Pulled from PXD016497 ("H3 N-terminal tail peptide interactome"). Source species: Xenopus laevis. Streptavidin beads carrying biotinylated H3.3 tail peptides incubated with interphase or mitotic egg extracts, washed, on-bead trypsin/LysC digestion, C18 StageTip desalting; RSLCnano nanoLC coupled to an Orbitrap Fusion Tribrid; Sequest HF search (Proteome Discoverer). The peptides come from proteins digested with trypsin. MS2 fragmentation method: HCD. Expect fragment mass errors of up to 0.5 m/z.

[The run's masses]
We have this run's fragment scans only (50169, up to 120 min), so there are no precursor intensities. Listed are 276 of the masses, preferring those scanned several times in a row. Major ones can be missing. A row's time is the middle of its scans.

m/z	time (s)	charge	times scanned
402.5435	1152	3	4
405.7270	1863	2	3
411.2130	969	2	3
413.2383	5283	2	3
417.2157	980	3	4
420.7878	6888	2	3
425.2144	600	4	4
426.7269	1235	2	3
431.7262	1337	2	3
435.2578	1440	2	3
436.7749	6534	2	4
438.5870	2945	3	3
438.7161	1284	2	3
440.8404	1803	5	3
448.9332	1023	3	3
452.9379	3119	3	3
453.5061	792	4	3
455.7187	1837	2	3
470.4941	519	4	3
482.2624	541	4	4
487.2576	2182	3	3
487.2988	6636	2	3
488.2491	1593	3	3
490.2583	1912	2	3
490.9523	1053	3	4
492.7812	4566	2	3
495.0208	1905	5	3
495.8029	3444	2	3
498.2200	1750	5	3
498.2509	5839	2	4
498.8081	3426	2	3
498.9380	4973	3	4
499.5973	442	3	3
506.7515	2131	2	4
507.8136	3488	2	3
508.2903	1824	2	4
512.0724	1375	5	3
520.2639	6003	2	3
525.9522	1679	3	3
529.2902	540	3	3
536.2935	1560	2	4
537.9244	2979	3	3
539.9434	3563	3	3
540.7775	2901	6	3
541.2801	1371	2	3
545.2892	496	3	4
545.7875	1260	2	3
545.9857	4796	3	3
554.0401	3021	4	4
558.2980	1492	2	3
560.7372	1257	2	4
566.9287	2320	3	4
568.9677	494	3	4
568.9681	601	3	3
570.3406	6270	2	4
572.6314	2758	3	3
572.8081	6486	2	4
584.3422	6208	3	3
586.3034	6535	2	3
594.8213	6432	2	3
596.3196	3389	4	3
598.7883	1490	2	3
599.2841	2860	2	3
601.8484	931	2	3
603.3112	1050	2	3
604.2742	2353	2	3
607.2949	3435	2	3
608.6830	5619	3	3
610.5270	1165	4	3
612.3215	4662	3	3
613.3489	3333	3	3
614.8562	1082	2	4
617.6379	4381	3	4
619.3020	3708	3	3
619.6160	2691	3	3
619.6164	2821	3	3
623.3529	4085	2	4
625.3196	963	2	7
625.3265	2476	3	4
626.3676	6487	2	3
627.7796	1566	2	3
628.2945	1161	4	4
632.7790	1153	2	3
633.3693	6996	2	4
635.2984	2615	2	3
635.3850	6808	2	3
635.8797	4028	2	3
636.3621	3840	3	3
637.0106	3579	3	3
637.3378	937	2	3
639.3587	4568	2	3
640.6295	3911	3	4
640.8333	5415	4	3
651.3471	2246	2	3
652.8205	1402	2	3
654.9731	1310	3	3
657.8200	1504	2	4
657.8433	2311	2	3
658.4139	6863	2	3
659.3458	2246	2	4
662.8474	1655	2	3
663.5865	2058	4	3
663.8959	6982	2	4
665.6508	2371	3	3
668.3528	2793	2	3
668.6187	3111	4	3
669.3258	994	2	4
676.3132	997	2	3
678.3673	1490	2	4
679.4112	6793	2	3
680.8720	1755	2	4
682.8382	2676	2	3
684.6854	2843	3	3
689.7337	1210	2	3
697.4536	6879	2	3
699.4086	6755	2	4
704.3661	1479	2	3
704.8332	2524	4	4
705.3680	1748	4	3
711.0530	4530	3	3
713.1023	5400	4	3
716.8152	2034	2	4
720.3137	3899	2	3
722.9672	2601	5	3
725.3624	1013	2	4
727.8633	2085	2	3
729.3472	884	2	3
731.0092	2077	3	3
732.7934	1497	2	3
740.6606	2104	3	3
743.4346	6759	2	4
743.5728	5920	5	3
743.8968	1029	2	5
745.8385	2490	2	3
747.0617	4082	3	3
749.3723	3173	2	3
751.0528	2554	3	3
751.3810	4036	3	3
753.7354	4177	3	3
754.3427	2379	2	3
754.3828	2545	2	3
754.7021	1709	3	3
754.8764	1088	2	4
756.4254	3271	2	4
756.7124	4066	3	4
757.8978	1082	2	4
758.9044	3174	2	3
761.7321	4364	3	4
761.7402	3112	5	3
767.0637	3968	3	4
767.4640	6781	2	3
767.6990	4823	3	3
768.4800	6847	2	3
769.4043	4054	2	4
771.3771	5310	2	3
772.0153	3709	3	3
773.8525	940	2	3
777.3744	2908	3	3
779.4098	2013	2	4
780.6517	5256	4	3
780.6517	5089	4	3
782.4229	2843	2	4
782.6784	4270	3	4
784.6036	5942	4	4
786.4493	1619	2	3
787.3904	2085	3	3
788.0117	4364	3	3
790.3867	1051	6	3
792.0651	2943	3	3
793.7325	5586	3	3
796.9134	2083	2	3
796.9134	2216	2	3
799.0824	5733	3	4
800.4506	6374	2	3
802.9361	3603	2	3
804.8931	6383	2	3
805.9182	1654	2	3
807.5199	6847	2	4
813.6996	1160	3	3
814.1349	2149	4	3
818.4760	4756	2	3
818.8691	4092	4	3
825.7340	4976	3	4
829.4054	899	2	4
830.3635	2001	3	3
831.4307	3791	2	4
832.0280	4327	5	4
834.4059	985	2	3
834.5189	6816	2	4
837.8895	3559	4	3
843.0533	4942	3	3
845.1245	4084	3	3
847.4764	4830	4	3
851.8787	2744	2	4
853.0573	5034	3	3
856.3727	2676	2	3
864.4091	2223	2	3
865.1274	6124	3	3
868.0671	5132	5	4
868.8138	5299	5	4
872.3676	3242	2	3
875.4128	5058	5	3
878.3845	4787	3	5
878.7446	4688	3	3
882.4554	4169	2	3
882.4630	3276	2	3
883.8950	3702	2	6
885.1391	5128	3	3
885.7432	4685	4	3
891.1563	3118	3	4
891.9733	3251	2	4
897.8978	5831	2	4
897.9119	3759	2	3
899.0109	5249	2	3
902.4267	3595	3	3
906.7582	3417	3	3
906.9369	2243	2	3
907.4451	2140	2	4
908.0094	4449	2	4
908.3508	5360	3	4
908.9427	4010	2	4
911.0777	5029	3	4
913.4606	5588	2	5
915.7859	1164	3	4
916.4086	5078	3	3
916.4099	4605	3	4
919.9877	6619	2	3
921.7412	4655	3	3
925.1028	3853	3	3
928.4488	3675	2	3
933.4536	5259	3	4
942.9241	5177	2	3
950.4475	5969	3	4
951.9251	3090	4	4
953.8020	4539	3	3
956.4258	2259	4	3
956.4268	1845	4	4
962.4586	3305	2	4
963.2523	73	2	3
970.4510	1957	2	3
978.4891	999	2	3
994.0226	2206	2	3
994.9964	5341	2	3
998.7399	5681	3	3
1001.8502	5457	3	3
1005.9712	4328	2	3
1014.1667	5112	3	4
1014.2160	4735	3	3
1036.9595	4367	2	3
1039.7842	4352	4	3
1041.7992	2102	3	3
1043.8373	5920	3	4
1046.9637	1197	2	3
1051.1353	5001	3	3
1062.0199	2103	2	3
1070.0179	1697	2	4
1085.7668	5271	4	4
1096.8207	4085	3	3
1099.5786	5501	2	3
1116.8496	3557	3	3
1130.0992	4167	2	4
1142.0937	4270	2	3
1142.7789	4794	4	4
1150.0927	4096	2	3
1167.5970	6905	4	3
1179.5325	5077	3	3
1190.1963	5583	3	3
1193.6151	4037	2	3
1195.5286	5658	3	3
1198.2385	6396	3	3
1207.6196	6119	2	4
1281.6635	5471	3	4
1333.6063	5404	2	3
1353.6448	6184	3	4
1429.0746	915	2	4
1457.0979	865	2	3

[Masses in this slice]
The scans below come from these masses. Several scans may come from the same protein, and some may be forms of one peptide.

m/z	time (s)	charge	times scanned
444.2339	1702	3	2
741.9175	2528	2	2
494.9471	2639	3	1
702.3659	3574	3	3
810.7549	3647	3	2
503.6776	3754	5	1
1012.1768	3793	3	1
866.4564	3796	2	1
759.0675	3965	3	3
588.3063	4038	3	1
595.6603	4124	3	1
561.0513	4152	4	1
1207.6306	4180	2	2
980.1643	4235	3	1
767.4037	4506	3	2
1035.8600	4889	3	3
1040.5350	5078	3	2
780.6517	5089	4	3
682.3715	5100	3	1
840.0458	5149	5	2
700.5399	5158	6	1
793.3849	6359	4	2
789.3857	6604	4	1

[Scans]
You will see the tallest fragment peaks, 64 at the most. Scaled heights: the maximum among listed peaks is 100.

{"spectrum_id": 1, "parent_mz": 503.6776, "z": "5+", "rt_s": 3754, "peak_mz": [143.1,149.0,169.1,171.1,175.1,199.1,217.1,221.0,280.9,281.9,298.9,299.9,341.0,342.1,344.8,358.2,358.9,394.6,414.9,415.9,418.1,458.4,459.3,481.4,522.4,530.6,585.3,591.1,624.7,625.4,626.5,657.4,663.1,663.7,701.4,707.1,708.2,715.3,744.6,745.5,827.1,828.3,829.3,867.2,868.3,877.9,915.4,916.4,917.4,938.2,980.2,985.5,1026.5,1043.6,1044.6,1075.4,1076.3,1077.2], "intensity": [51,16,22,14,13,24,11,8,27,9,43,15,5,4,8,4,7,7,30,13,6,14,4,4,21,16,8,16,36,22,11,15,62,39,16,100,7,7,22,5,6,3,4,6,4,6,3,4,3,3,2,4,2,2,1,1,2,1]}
Peptide call: GLLLMDTTFRDAHQSLLATRVR
Confidence: 99%
Matched peaks: y18+++ = 707.1 | y17+++ = 663.1 | a2+ = 143.1 | y16+++ = 624.7 | y7++ = 414.9 | b4++ = 199.1 | b6-H2O+ = 625.4 | y19+++ or b7+ = 744.6 | y9++ = 522.4 | y10++ or y15+++ = 591.1 | b2+ = 171.1 | y8++ = 458.4 | y1+ = 175.1 | y5-NH3+ or y15-H2O+++ = 585.3 | y6+ = 715.3 | y11+++ = 418.1 | y6++ = 358.2 | y8+ = 915.4 | y9-NH3+ = 1026.5 | y9+ = 1043.6 | y9+ isotope = 1044.6

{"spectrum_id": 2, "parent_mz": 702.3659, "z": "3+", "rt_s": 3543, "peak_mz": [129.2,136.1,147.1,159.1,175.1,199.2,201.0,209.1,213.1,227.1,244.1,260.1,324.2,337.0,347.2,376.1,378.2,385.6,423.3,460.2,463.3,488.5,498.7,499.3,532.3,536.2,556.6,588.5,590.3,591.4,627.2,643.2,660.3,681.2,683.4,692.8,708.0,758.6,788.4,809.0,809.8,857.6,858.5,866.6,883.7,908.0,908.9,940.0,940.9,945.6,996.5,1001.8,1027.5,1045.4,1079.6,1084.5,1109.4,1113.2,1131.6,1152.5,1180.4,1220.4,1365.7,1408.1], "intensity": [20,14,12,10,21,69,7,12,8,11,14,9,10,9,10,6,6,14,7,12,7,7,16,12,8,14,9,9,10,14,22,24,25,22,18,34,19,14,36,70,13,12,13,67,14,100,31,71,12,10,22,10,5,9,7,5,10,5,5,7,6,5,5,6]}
Peptide call: LLM[Oxidation]DTTFRDAHQSLLATR
Confidence: 99%
Matched peaks: y16++ = 940.0 | y14++ = 809.0 | a2+ = 199.2 | y15++ = 866.6 | y7+ = 788.4 | y6+ = 660.3 | y6-NH3+ = 643.2 | y9+ or y17++ = 996.5 | y16+++ = 627.2 | y1+ = 175.1 | y12++ = 708.0 | y9++ = 498.7 | y13++ = 758.6 | y4+ = 460.2 | b2-H2O+ = 209.1 | b2+ = 227.1 | b9+ = 1109.4 | y3+ = 347.2 | b5+ = 590.3 | y10++ = 556.6 | y8++ = 463.3 | y11+++ = 423.3 | b10+ = 1180.4

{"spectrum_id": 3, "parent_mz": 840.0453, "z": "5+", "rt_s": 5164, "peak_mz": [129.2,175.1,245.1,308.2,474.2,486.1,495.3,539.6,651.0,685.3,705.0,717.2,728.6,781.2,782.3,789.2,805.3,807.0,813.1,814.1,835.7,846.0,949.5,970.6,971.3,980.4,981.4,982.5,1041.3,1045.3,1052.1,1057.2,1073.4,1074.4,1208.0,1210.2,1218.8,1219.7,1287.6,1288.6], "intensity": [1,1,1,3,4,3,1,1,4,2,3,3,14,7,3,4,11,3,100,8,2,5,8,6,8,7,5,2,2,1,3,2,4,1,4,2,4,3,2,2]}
Peptide call: AKPSSVDPVVPPIPM[Oxidation]NDPPPGFRDILLREGPEGFAQAIR
Confidence: 90%
Matched peaks: y22+++ = 813.1 | y17++ or y9-NH3+ = 971.3 | b10+ = 980.4 | b10+ isotope = 981.4 | y22++ = 1218.8 | y15++ = 835.7 | b13+ = 1287.6 | b13+ isotope = 1288.6 | b7+ = 685.3 | y1+ = 175.1

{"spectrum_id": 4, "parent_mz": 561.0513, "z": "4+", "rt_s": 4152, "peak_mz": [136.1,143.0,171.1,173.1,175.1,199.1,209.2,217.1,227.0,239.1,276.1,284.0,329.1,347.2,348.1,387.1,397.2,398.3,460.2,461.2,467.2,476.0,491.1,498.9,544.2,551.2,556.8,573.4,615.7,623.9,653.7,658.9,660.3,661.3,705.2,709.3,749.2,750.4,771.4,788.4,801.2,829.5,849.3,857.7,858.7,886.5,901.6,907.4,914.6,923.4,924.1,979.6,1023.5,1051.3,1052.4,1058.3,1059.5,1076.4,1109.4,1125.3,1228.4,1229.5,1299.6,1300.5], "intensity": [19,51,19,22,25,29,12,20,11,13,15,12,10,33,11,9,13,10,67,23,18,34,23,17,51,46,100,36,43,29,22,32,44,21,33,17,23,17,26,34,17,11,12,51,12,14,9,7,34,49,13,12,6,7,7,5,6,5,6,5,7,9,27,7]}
Peptide call: GLLLMDTTFRD[Dehydrated]AHQSLLATR
Confidence: 35%
Competing matches: GLLLMDTT[Dehydrated]FRDAHQSLLATR (35%); GLLLMDT[Dehydrated]TFRDAHQSLLATR (5%); GLLLMD[Dehydrated]TTFRDAHQSLLATR (5%)
The site of the modification is ambiguous.
Matched peaks, taking the likeliest candidate: precursor-H2O++++ = 556.8 | y4+ = 460.2 | y15++ = 857.7 | a2+ = 143.0 | y16++ = 923.4 | y6+ = 660.3 | y16+++ = 615.7 | y5+ = 573.4 | y7+ = 788.4 | y3+ = 347.2 | b12++ = 658.9 | b4++ = 199.1 | b12-NH3+ = 1299.6 | y7-NH3+ = 771.4 | y1+ = 175.1 | y4+ isotope = 461.2 | y13++ = 749.2 | y17+++ = 653.7 | y6+ isotope = 661.3 | b2+ = 171.1 | y9++ = 498.9 | y2+ = 276.1 | b4+ = 397.2 | y17++ = 979.6 | b3+ = 284.0 | y3-H2O+ = 329.1 | b12-NH3+ isotope = 1300.5 | y8-H2O+ = 907.4

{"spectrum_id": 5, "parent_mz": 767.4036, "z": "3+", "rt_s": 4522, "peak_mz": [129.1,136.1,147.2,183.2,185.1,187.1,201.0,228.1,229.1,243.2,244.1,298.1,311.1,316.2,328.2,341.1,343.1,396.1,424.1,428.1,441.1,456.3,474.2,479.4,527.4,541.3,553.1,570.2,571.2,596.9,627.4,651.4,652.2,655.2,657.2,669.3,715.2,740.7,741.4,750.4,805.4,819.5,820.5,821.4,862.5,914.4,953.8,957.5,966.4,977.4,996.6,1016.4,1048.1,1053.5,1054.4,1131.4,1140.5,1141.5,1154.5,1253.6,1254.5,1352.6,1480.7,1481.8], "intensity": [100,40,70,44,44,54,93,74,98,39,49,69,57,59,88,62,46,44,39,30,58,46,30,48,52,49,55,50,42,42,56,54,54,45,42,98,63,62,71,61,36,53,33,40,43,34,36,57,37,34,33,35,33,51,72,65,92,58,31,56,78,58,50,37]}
Peptide call: LDSASAFQGAVISPHYDS[Dehydrated]LLVK
Confidence: 45%
Competing matches: none of these (55%)
Matched peaks: y1-H2O+ = 129.1 | b2+ = 229.1 | a2+ = 201.0 | y10+ = 1140.5 | y2-H2O+ = 228.1 | b15++ or y14++ = 741.4 | y1+ = 147.2 | b3+ = 316.2 | y10+ isotope = 1141.5 | y12+ = 1352.6 | y18++ = 957.5 | y11++ = 627.4 | y11+ = 1253.6 | y7+ = 819.5 | y9+ = 1053.5 | y14+ = 1480.7 | y5+ = 541.3 | immonium Y = 136.1 | y15++ = 805.4 | y17++ = 914.4 | y7+ isotope = 820.5 | b5+ = 474.2

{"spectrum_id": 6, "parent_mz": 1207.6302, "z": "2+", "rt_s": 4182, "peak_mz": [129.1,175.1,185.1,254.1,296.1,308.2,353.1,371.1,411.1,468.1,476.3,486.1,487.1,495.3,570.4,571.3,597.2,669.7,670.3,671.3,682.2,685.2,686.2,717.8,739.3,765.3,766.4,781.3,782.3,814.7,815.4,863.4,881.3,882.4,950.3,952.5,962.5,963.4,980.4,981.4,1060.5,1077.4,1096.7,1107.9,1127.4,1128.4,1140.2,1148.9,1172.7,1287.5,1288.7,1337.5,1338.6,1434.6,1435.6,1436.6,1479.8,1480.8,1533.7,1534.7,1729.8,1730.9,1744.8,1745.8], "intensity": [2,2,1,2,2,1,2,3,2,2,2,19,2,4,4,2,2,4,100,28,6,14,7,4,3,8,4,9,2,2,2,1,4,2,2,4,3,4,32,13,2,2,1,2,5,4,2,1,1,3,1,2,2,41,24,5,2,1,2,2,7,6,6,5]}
Against scan 3, this peptide measures about 1781.94 Da lighter. Shared peaks include scan 3's b7+, b10+ and y1+.
Peptide call: AKPSSVDPVVPPIPMNDPPPGFR
Confidence: 99%
Matched peaks: y6+ = 670.3 | y13+ = 1434.6 | b10+ = 980.4 | y6+ isotope = 671.3 | y13+ isotope = 1435.6 | b7+ = 685.2 | b10+ isotope = 981.4 | b8-NH3+ = 765.3 | y16+ = 1729.8 | b7+ isotope = 686.2 | b17+ = 1744.8 | y16+ isotope = 1730.9 | y10+ = 1127.4 | b17+ isotope = 1745.8 | a10+ = 952.5 | y10+ isotope = 1128.4 | b8-NH3+ isotope = 766.4 | b10-NH3+ = 963.4 | y13++ = 717.8 | b6+ = 570.4 | b10-H2O+ = 962.5 | b11+ = 1077.4 | b11-NH3+ = 1060.5 | b8+ = 782.3 | y1+ = 175.1 | b9-H2O+ = 863.4

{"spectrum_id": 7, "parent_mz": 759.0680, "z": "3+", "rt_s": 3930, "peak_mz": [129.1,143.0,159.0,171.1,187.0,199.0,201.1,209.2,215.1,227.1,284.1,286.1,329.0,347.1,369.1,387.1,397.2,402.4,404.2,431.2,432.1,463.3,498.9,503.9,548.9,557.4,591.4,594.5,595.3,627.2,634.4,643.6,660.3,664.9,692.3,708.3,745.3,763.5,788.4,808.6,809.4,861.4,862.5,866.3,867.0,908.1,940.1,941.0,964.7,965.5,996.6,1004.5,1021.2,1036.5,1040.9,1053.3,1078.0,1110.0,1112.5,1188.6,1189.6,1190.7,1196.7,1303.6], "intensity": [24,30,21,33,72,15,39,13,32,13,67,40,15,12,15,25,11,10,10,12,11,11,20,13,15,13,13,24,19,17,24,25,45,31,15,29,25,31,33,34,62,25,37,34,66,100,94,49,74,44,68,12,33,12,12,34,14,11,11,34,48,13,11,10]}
Compared with scan 2, this peptide measures about 170.11 Da heavier. The peaks in common include that scan's y7+, y8++, y9++, y12++, y14++, y15++, y16++ and y16+++. Moved by the same mass: that scan's b2+ to 397.2 (b4+ here).
Peptide call: GLLLM[Oxidation]DTTFRDAHQSLLATR
Confidence: 99%
Matched peaks: y16++ = 940.1 | y17++ or y9+ = 996.6 | b3+ = 284.1 | y14++ = 809.4 | y6+ = 660.3 | y18++ = 1053.3 | y15++ = 866.3 | b2+ = 171.1 | y7+ = 788.4 | y17+++ = 664.9 | y12++ = 708.3 | b8+ = 861.4 | y11++ = 634.4 | y9++ = 498.9 | y16+++ = 627.2 | b4++ = 199.0 | b8++ = 431.2 | y3+ = 347.1 | y19++ = 1110.0 | b4+ = 397.2 | y8++ = 463.3

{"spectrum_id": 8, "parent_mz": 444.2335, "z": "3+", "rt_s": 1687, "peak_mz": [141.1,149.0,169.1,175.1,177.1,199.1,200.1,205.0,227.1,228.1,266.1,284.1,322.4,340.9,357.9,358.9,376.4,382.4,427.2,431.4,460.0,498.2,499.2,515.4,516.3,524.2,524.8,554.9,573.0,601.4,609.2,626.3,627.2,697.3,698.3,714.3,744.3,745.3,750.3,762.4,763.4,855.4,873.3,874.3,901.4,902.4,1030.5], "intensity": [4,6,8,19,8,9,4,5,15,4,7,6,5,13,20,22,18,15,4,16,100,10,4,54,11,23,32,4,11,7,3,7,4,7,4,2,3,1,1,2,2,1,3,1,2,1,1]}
Peptide call: EGPEGFAQAIRR
Confidence: 99%
Matched peaks: y8++ = 460.0 | y4+ = 515.4 | y9++ = 524.2 | y6++ = 357.9 | y1+ = 175.1 | y10-H2O+++ = 376.4 | y7++ = 431.4 | y10+++ = 382.4 | y10++ = 573.0 | y4+ isotope = 516.3 | y4-NH3+ = 498.2 | b2-H2O+ = 169.1 | y11++ = 601.4 | b3-H2O+ = 266.1 | b3+ = 284.1 | y5++ = 322.4 | y4-NH3+ isotope = 499.2 | y6+ = 714.3

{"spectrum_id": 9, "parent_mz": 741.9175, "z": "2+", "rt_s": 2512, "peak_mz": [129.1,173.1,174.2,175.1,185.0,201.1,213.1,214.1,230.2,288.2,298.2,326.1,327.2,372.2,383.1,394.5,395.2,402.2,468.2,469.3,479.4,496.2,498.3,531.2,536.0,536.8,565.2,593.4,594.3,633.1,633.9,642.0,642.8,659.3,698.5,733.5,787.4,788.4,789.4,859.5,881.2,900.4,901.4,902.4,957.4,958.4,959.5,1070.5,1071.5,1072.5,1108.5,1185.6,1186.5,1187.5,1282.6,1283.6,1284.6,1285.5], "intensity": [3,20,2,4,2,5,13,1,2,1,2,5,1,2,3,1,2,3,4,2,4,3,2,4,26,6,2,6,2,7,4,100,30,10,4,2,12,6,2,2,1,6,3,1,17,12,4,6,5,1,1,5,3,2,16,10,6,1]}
Peptide call: SLPDLGLKQENIR
Confidence: 99%
Matched peaks: y11++ = 642.0 | y9++ = 536.0 | a2+ = 173.1 | y8+ = 957.4 | y11+ = 1282.6 | y8+ isotope = 958.4 | y6+ = 787.4 | y11+ isotope = 1283.6 | y5+ = 659.3 | y10++ = 593.4 | y9+ = 1070.5 | y6+ isotope = 788.4 | y7+ = 900.4 | y10+ = 1185.6 | b2+ = 201.1 | y9+ isotope = 1071.5 | y12++ = 698.5 | y8++ = 479.4 | y4+ = 531.2 | y1+ = 175.1 | y10+ isotope = 1186.5 | y3+ = 402.2 | y7+ isotope = 901.4 | b3+ = 298.2 | b6-H2O+ = 565.2

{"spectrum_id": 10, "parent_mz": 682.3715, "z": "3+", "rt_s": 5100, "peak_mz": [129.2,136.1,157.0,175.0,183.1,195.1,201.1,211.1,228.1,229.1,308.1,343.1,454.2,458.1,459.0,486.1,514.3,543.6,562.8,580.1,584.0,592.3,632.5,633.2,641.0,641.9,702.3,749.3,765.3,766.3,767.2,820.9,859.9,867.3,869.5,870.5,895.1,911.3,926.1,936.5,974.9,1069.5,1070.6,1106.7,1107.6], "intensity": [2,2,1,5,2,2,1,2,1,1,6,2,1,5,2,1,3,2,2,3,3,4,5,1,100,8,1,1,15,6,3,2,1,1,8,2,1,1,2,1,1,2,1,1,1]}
Peptide call: PPIPMNDPPPGFRDILLR
Confidence: 99%
Matched peaks: y11++ = 641.0 | b7+ = 765.3 | y15++ = 869.5 | b3+ = 308.1 | y1+ = 175.0 | y10++ = 592.3 | y15+++ = 580.1 | y4+ = 514.3 | b2+ = 195.1 | y9-NH3+ = 1069.5 | y9++ = 543.6 | y9-NH3+ isotope = 1070.6

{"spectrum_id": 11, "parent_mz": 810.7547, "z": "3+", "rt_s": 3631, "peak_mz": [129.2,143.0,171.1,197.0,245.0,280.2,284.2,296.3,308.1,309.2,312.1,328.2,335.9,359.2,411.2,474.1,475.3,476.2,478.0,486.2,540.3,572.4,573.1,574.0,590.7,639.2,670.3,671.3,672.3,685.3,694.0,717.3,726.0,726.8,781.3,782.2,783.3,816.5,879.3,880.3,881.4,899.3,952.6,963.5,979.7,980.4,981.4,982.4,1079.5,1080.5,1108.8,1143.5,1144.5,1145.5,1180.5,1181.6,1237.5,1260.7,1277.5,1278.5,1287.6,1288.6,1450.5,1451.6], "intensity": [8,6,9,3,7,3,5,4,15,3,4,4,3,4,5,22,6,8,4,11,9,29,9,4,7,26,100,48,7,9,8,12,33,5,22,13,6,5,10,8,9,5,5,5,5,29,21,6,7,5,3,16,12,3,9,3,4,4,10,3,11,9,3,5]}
Against scan 6, the neutral mass is about 16.00 Da heavier. The peaks in common include that scan's b7+ and y6+. Shifted by that mass, divided by the ion's charge: scan 6's y10+ to 1143.5, y13+ to 1450.5, y13++ to 726.0.
Peptide call: AKPSSVDPVVPPIPM[Oxidation]NDPPPGFR
Confidence: 90%
Matched peaks: y6+ = 670.3 | y6+ isotope = 671.3 | y13++ = 726.0 | b10+ or y18++ = 980.4 | y10++ = 572.4 | y10+ = 1143.5 | y13-NH3++ or y13-H2O++ = 717.3 | y10+ isotope = 1144.5 | b13+ = 1287.6 | y5+ = 573.1 | b9+ = 881.4 | b7+ = 685.3 | y22++ = 1180.5 | b13+ isotope = 1288.6 | y4+ = 476.2 | b10-NH3+ = 963.5 | y8+ = 899.3 | y5+ isotope = 574.0 | b3-NH3+ = 280.2 | y13+ = 1450.5

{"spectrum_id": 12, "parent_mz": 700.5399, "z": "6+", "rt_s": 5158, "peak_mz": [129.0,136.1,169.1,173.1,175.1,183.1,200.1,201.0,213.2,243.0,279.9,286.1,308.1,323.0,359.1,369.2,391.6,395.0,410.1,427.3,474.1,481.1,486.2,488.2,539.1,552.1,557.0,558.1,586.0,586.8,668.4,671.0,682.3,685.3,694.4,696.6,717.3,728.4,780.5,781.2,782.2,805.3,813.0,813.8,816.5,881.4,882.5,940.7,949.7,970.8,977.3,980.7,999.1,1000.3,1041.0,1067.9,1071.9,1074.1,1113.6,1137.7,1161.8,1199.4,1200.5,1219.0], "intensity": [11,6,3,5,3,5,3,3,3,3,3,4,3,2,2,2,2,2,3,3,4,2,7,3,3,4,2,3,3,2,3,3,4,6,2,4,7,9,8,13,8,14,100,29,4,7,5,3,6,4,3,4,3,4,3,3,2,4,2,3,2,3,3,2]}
Peptide call: AKPSSVDPVVPPIPM[Oxidation]NDPPPGFRDILLREGPEGFAQAIR selected as M+2
Confidence: 55%
Competing matches: AKPSSVDPVVPPIPMNDPPP[Oxidation]GFRDILLREGPEGFAQAIR selected as M+2 (20%); none of these (25%)
The site of the modification is ambiguous.
Matched peaks, taking the likeliest candidate: y22+++ = 813.0 | y21+++ = 780.5 | b9+ = 881.4 | b7+ = 685.3 | b2-NH3+ = 183.1 | b9+ isotope = 882.5 | y1+ = 175.1 | b2+ = 200.1 | b7-NH3+ = 668.4 | y3+ = 359.1

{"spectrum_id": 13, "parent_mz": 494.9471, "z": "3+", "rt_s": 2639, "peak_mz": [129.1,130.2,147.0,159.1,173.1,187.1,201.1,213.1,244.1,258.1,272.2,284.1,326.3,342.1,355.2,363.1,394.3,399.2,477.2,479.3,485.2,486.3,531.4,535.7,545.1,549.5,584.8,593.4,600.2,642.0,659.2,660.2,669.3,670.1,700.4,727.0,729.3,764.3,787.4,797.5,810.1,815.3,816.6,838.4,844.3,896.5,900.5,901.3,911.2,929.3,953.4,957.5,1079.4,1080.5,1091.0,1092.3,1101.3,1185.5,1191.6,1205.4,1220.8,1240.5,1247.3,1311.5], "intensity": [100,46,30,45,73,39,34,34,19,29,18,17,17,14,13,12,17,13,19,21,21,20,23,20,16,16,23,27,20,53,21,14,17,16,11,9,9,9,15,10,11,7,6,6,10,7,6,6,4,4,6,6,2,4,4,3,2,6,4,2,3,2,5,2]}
The same neutral mass as scan 9, at another charge, but 2 min later. Recurring here: scan 9's y6+, y7+, y8+, y8++, y9++, y10+, y10++ and y11++.
Peptide call: SLPDLGLKQENIR
Confidence: 99%
Matched peaks: a2+ = 173.1 | y11++ = 642.0 | b2+ = 201.1 | y10++ = 593.4 | y4+ = 531.4 | y5+ = 659.2 | y8++ = 479.3 | y9++ = 535.7 | b9++ = 477.2 | y6++ = 394.3 | y6+ = 787.4 | y7+ = 900.5 | y8+ = 957.5 | y10+ = 1185.5

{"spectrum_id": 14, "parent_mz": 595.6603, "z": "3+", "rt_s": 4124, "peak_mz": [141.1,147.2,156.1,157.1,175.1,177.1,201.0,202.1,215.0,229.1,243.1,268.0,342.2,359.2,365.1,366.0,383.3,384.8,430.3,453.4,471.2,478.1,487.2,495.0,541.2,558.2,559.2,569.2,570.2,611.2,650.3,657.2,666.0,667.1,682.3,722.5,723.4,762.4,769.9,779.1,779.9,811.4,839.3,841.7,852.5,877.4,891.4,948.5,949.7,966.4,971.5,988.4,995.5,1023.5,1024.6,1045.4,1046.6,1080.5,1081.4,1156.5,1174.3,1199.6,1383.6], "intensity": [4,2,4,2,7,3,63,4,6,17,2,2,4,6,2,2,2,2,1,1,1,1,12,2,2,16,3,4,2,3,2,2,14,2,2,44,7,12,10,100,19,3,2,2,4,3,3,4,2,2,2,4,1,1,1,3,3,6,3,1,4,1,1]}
Peptide call: DILLREGPEGFAQAIR
Confidence: 99%
Matched peaks: y14++ = 779.1 | a2+ = 201.0 | y13++ = 722.5 | b2+ = 229.1 | y5+ = 558.2 | y12++ = 666.0 | y7+ = 762.4 | y4+ = 487.2 | y14-H2O++ = 769.9 | y1+ = 175.1 | b10+ = 1080.5 | y3+ = 359.2 | y9+ = 988.4 | b10+ isotope = 1081.4 | y8+ = 891.4 | y5+ isotope = 559.2 | b5+ = 611.2 | y10+ = 1045.4 | b8-NH3+ = 877.4 | b9+ = 1023.5

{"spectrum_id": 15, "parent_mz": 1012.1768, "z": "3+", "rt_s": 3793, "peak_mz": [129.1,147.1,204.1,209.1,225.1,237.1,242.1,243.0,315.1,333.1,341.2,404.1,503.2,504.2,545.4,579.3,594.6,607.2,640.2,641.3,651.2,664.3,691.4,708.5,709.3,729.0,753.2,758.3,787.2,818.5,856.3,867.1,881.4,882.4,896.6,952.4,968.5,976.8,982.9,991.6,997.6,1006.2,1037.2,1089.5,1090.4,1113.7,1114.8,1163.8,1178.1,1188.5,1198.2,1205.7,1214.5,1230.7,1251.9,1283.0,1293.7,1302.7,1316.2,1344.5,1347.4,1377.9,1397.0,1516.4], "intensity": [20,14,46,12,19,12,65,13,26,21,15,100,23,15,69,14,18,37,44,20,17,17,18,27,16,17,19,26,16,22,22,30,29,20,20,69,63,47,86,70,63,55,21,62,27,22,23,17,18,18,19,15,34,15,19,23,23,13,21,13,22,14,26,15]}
Peptide call: LQVEHTVTEEITDVDLVHAQIHVAEGK with an aluminium ion in place of three protons (+23.958 Da); the site is not settled
Confidence: 90%
Matched peaks: y4+ = 404.1 | y10++ = 545.4 | y9+ = 952.4 | b2+ = 242.1 | y10+ = 1089.5 | precursor-H2O+++ = 1006.2 | y2+ = 204.1 | y6+ = 640.2 | b5+ = 607.2 | y22++ = 1214.5 | b15++ = 867.1 | y8+ = 881.4 | y10+ isotope = 1090.4 | y14++ = 758.3 | y25++ = 1397.0 | y3-H2O+ = 315.1 | y5+ = 503.2 | y23++ = 1283.0 | y20++ = 1114.8 | y24++ = 1347.4 | y3+ = 333.1 | b23++ = 1316.2 | y8+ isotope = 882.4 | y1-H2O+ = 129.1 | y6+ isotope = 641.3 | b21++ = 1198.2 | y7+ = 753.2 | y11+ = 1188.5 | y12++ = 651.2 | y22-H2O++ = 1205.7 | b3+ = 341.2 | y1+ = 147.1

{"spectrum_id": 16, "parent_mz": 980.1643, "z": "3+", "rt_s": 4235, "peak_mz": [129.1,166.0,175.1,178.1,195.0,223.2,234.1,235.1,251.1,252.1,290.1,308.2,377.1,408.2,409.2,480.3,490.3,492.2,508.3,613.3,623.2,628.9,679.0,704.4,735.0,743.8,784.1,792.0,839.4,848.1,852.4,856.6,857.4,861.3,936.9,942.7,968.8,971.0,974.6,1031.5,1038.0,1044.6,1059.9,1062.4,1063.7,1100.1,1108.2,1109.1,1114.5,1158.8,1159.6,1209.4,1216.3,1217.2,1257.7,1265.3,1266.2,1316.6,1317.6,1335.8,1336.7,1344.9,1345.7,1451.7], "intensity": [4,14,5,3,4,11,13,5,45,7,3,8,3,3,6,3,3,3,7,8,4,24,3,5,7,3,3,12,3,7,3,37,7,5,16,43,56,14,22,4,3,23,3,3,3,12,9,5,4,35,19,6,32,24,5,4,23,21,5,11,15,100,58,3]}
Peptide call: LHGTVDTQFIDENPDLFNLRPVQNR
Confidence: 99%
Matched peaks: y23++ = 1344.9 | b2+ = 251.1 | y24+++ = 942.7 | y14++ = 856.6 | y19++ = 1158.8 | y20++ = 1216.3 | y10++ = 628.9 | precursor-H2O+++ = 974.6 | y22++ or b23-H2O++ = 1316.6 | y16++ = 971.0 | b2-NH3+ = 234.1 | y13++ = 792.0 | a2+ = 223.2 | y23-H2O++ = 1335.8 | y18++ = 1108.2 | b3+ = 308.2 | y5+ = 613.3 | y12++ = 735.0 | b5+ = 508.3 | b4+ = 409.2 | y1+ = 175.1 | b6+ = 623.2 | b8+ = 852.4 | b3-H2O+ = 290.1 | b12++ = 679.0 | a5+ = 480.3

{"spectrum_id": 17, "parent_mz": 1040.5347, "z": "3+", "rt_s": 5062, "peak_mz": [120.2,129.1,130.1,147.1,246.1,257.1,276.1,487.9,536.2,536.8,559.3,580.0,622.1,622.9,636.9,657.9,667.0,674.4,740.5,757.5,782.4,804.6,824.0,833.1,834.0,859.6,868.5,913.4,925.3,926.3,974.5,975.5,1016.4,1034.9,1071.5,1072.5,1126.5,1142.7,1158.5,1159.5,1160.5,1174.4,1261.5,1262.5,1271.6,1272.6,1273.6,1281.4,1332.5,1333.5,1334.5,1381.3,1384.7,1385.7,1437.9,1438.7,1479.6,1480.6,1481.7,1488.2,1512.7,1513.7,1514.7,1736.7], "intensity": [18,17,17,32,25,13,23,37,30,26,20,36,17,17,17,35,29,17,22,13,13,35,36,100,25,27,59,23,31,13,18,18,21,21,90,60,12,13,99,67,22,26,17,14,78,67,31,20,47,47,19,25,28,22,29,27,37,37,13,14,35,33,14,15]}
Peptide call: no peptide assigned

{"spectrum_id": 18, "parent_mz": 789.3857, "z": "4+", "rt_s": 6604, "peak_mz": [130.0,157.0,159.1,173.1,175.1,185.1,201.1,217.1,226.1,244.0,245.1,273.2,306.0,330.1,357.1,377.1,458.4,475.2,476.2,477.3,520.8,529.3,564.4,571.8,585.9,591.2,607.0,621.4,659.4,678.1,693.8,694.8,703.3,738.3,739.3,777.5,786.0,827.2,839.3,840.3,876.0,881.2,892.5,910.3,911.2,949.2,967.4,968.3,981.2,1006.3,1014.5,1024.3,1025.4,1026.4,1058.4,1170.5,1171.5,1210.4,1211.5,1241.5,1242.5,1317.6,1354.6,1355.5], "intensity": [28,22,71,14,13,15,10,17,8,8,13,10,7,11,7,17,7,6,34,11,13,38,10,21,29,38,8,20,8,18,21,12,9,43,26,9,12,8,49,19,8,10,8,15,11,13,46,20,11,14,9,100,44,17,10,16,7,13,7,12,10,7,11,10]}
Peptide call: IAPFVSHNFNNLFSLENWGGATFDVAMR
Confidence: 99%
Matched peaks: y10+ = 1024.3 | immonium W = 159.1 | y7+ = 839.3 | y9+ = 967.4 | y10+ isotope = 1025.4 | y6+ = 738.3 | y5+ = 591.2 | y4+ = 476.2 | y6+ isotope = 739.3 | a2+ or y1-H2O+ = 157.0 | y9+ isotope = 968.3 | b11++ = 621.4 | y7+ isotope = 840.3 | b12++ = 678.1 | y3+ = 377.1 | y8+ = 910.3 | b2+ = 185.1 | y11+ = 1210.4 | y1+ = 175.1 | b14-H2O++ = 786.0 | b11+ = 1241.5 | y8+ isotope = 911.2 | b12+ = 1354.6 | y4+ isotope = 477.3 | b10++ = 564.4 | b11+ isotope = 1242.5 | b12+ isotope = 1355.5 | y18++ or y27+++ = 1014.5 | y15++ = 827.2 | y11+ isotope = 1211.5 | y2+ = 306.0 | y9-H2O++ = 475.2

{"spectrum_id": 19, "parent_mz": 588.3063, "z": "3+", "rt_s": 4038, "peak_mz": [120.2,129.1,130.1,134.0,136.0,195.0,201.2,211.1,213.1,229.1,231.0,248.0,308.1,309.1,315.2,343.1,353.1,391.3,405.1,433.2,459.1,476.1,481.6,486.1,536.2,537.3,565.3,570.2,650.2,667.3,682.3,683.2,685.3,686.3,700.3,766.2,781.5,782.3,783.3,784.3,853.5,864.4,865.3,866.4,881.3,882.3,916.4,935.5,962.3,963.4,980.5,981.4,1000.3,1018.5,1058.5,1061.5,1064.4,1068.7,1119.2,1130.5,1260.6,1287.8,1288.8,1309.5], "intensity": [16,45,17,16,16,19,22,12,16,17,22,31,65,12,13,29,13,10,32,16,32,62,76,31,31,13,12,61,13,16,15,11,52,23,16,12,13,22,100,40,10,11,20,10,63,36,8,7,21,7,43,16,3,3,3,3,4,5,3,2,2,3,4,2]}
Against scan 6, this peptide measures about 651.35 Da lighter. Recurring here: that scan's b6+, b7+, b8+ and b10+. Moved by the same mass: scan 6's y10+ to 476.1 (y4+ here), y13+ to 783.3 (y7+ here).
Peptide call: AKPSSVDPVVPPIPMND
Confidence: 98%
Matched peaks: y7+ = 783.3 | b9+ = 881.3 | y4+ = 476.1 | b6+ = 570.2 | b7+ = 685.3 | b10+ = 980.5 | y7+ isotope = 784.3 | y4-NH3+ = 459.1 | y2+ = 248.0 | b7++ = 343.1 | y6+ = 686.3 | b8+ = 782.3 | y2-NH3+ = 231.0 | b7-H2O+ = 667.3 | y1+ = 134.0 | y7-NH3+ = 766.2 | y8-H2O+ or b9-NH3+ = 864.4 | b13+ = 1287.8 | y10-NH3+ = 1061.5

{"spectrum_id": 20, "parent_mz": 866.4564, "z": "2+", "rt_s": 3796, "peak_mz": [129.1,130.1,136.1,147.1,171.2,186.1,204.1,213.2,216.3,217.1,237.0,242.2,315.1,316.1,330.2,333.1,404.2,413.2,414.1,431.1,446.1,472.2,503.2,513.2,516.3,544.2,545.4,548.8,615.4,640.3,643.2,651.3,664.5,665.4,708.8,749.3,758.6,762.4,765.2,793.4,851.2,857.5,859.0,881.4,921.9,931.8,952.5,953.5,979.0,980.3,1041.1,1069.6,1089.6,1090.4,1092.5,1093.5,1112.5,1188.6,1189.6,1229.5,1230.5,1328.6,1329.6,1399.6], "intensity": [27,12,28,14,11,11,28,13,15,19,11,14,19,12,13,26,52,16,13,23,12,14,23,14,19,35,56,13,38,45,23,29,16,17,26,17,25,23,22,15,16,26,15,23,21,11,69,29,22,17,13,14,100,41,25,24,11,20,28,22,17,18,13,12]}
Against scan 15, the neutral mass is about 1302.61 Da lighter. Recurring here: scan 15's y6+, y8+, y9+, y10+, y10++, y11+, y12++ and y14++.
Peptide call: TDVDLVHAQIHVAEGK
Confidence: 99%
Matched peaks: y10+ = 1089.6 | y9+ = 952.5 | y10++ = 545.4 | y4+ = 404.2 | y6+ = 640.3 | y10+ isotope = 1090.4 | b11++ = 615.4 | b5+ = 544.2 | y12++ = 651.3 | y9+ isotope = 953.5 | y2+ = 204.1 | y1-H2O+ = 129.1 | precursor-H2O++ = 857.5 | y13++ = 708.8 | y3+ = 333.1 | b10+ = 1092.5 | y14++ = 758.6 | y8+ = 881.4 | b6+ = 643.2 | y5+ = 503.2 | b4+ = 431.1 | b11+ = 1229.5 | y11+ = 1188.6 | b2+ = 217.1 | y3-H2O+ = 315.1 | a5+ = 516.3 | b12+ = 1328.6 | b11+ isotope = 1230.5 | b8+ = 851.2 | y1+ = 147.1 | b12+ isotope = 1329.6 | b13+ = 1399.6 | y2-H2O+ = 186.1

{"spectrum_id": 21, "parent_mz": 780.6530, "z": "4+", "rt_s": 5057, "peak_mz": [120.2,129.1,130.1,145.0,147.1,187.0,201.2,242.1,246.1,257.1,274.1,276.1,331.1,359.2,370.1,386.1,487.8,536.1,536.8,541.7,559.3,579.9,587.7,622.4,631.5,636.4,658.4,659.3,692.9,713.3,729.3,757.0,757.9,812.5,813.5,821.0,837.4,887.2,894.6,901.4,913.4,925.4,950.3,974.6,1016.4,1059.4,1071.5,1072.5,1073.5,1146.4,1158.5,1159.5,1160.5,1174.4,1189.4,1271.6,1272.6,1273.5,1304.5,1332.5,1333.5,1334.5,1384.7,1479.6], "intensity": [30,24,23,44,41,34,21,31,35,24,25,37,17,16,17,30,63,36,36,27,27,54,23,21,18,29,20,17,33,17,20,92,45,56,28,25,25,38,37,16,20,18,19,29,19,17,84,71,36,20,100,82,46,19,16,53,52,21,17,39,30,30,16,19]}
Peptide call: not identified

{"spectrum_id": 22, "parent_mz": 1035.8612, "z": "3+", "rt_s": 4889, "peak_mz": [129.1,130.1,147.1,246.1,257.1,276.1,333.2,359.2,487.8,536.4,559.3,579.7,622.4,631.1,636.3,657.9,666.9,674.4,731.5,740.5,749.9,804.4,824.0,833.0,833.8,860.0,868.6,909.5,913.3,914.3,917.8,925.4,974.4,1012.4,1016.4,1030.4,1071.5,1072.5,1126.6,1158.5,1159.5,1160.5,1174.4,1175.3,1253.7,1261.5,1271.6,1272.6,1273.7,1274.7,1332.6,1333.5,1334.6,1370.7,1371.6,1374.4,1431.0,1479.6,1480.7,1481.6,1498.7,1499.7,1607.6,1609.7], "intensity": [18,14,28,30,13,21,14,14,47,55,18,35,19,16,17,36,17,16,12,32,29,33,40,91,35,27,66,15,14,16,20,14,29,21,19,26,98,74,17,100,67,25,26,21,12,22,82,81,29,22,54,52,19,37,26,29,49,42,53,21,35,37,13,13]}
Peptide call: SGEGMGIRLDSASAFQGAVISPHYDSLLVK
Confidence: 99%
Matched peaks: y10+ = 1158.5 | y9+ = 1071.5 | b17++ = 833.0 | y11+ = 1271.6 | y11+ isotope = 1272.6 | y9+ isotope = 1072.5 | b18++ = 868.6 | y9++ = 536.4 | b14+ = 1332.6 | b29++ or y14-H2O+ = 1480.7 | b14+ isotope = 1333.5 | b28++ = 1431.0 | y8++ = 487.8 | b15+ = 1479.6 | b17-H2O++ = 824.0 | y14+ isotope = 1499.7 | y12+ = 1370.7 | y14+ = 1498.7 | y10++ = 579.7 | b16++ = 804.4 | b15++ = 740.5 | y2+ = 246.1 | b27++ = 1374.4 | y8+ or b20++ = 974.4 | y14++ = 749.9 | y1+ = 147.1 | b12+ = 1174.4 | y12+ isotope = 1371.6 | b13+ = 1261.5 | b12+ isotope = 1175.3 | b19++ = 917.8 | b10+ = 1016.4 | y5+ = 559.3 | b14++ = 666.9 | y11++ = 636.3 | y6+ = 674.4 | b13++ = 631.1 | y3+ = 359.2 | b16+ = 1607.6 | y15-NH3+ = 1609.7 | b15-H2O++ = 731.5 | y11-H2O+ = 1253.7

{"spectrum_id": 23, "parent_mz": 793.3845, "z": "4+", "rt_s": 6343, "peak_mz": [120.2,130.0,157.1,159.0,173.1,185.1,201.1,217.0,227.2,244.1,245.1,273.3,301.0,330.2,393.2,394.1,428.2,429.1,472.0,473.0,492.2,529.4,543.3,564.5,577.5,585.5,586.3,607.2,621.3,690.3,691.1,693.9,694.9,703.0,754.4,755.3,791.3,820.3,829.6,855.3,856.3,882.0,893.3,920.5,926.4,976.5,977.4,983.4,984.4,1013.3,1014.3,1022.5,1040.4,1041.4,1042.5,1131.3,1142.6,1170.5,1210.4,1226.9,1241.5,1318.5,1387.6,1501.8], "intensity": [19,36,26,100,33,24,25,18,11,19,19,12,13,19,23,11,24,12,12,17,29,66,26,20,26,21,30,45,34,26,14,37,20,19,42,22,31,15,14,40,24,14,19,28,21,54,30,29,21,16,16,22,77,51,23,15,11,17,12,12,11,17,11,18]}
Compared with scan 18, this peptide measures about 16.00 Da heavier. The peaks in common include scan 18's b2+, b10++, b11+ and b11++. Moved by the same mass: that scan's y3+ to 393.2, y4+ to 492.2, y5+ to 607.2, y6+ to 754.4, y7+ to 855.3.
Peptide call: IAPFVSHNFNNLFSLENWGGATFDVAM[Oxidation]R
Confidence: 99%
Matched peaks: immonium W = 159.0 | y10+ = 1040.4 | y10+ isotope = 1041.4 | y5+ = 607.2 | y6+ = 754.4 | y7+ = 855.3 | b11++ = 621.3 | y4+ = 492.2 | y9+ = 983.4 | a2+ or y1-H2O+ = 157.1 | y7++ = 428.2 | b2+ = 185.1 | y7+ isotope = 856.3 | y3+ = 393.2 | y18++ or y10-H2O+ = 1022.5 | y6+ isotope = 755.3 | y8+ = 926.4 | y9+ isotope = 984.4 | b10++ = 564.5 | b13+ = 1501.8 | y23+++ = 882.0 | y21++ = 1210.4 | b11+ = 1241.5

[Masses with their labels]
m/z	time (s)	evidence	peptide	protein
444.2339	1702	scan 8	EGPEGFAQAIRR	Pyruvate carboxylase (A0A1L8GCZ4)
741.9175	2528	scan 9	SLPDLGLKQENIR	Pyruvate carboxylase (A0A1L8GCZ4)
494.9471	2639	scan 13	SLPDLGLKQENIR	Pyruvate carboxylase (A0A1L8GCZ4)
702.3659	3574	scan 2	LLM[Oxidation]DTTFRDAHQSLLATR	Pyruvate carboxylase (A0A1L8GCZ4)
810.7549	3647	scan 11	AKPSSVDPVVPPIPM[Oxidation]NDPPPGFR	Pyruvate carboxylase (A0A1L8GCZ4)
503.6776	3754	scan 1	GLLLMDTTFRDAHQSLLATRVR	Pyruvate carboxylase (A0A1L8GCZ4)
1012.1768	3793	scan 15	LQVEHTVTEEITDVDLVHAQIHVAEGK and an aluminium ion in place of three protons (+23.958 Da), position not fixed by the fragments	Pyruvate carboxylase (A0A1L8GCZ4)
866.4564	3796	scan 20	TDVDLVHAQIHVAEGK	Pyruvate carboxylase (A0A1L8GCZ4)
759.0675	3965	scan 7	GLLLM[Oxidation]DTTFRDAHQSLLATR	Pyruvate carboxylase (A0A1L8GCZ4)
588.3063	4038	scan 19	AKPSSVDPVVPPIPMND	Pyruvate carboxylase (A0A1L8GCZ4)
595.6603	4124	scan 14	DILLREGPEGFAQAIR	Pyruvate carboxylase (A0A1L8GCZ4)
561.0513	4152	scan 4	GLLLMDTTFRD[Dehydrated]AHQSLLATR (site uncertain)	Pyruvate carboxylase (A0A1L8GCZ4)
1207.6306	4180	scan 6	AKPSSVDPVVPPIPMNDPPPGFR	Pyruvate carboxylase (A0A1L8GCZ4)
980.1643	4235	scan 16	LHGTVDTQFIDENPDLFNLRPVQNR	Pyruvate carboxylase (A0A1L8GCZ4)
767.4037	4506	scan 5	LDSASAFQGAVISPHYDS[Dehydrated]LLVK (only a guess)	Pyruvate carboxylase (A0A1L8GCZ4), if the peptide is right
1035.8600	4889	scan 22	SGEGMGIRLDSASAFQGAVISPHYDSLLVK	Pyruvate carboxylase (A0A1L8GCZ4)
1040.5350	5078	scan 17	unknown	-
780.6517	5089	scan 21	unknown	-
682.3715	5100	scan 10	PPIPMNDPPPGFRDILLR	Pyruvate carboxylase (A0A1L8GCZ4)
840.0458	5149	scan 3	AKPSSVDPVVPPIPM[Oxidation]NDPPPGFRDILLREGPEGFAQAIR	Pyruvate carboxylase (A0A1L8GCZ4)
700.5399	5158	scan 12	AKPSSVDPVVPPIPM[Oxidation]NDPPPGFRDILLREGPEGFAQAIR selected as M+2 (uncertain)	Pyruvate carboxylase (A0A1L8GCZ4), if the peptide is right
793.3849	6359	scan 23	IAPFVSHNFNNLFSLENWGGATFDVAM[Oxidation]R	Pyruvate carboxylase (A0A1L8GCZ4)
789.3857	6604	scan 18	IAPFVSHNFNNLFSLENWGGATFDVAMR	Pyruvate carboxylase (A0A1L8GCZ4)

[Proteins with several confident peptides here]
- Scans 1, 2, 3, 4, 6, 7, 8, 9, 10, 11, 13, 14, 15, 16, 18, 19, 20, 22 and 23: 15 peptides of Pyruvate carboxylase (LOC108715122, A0A1L8GCZ4). These scans cover residues 329-368, 399-428, 472-496, 520-559, 562-583 and 590-617 of its 1177 residues. Scans 5 and 12 may belong here too.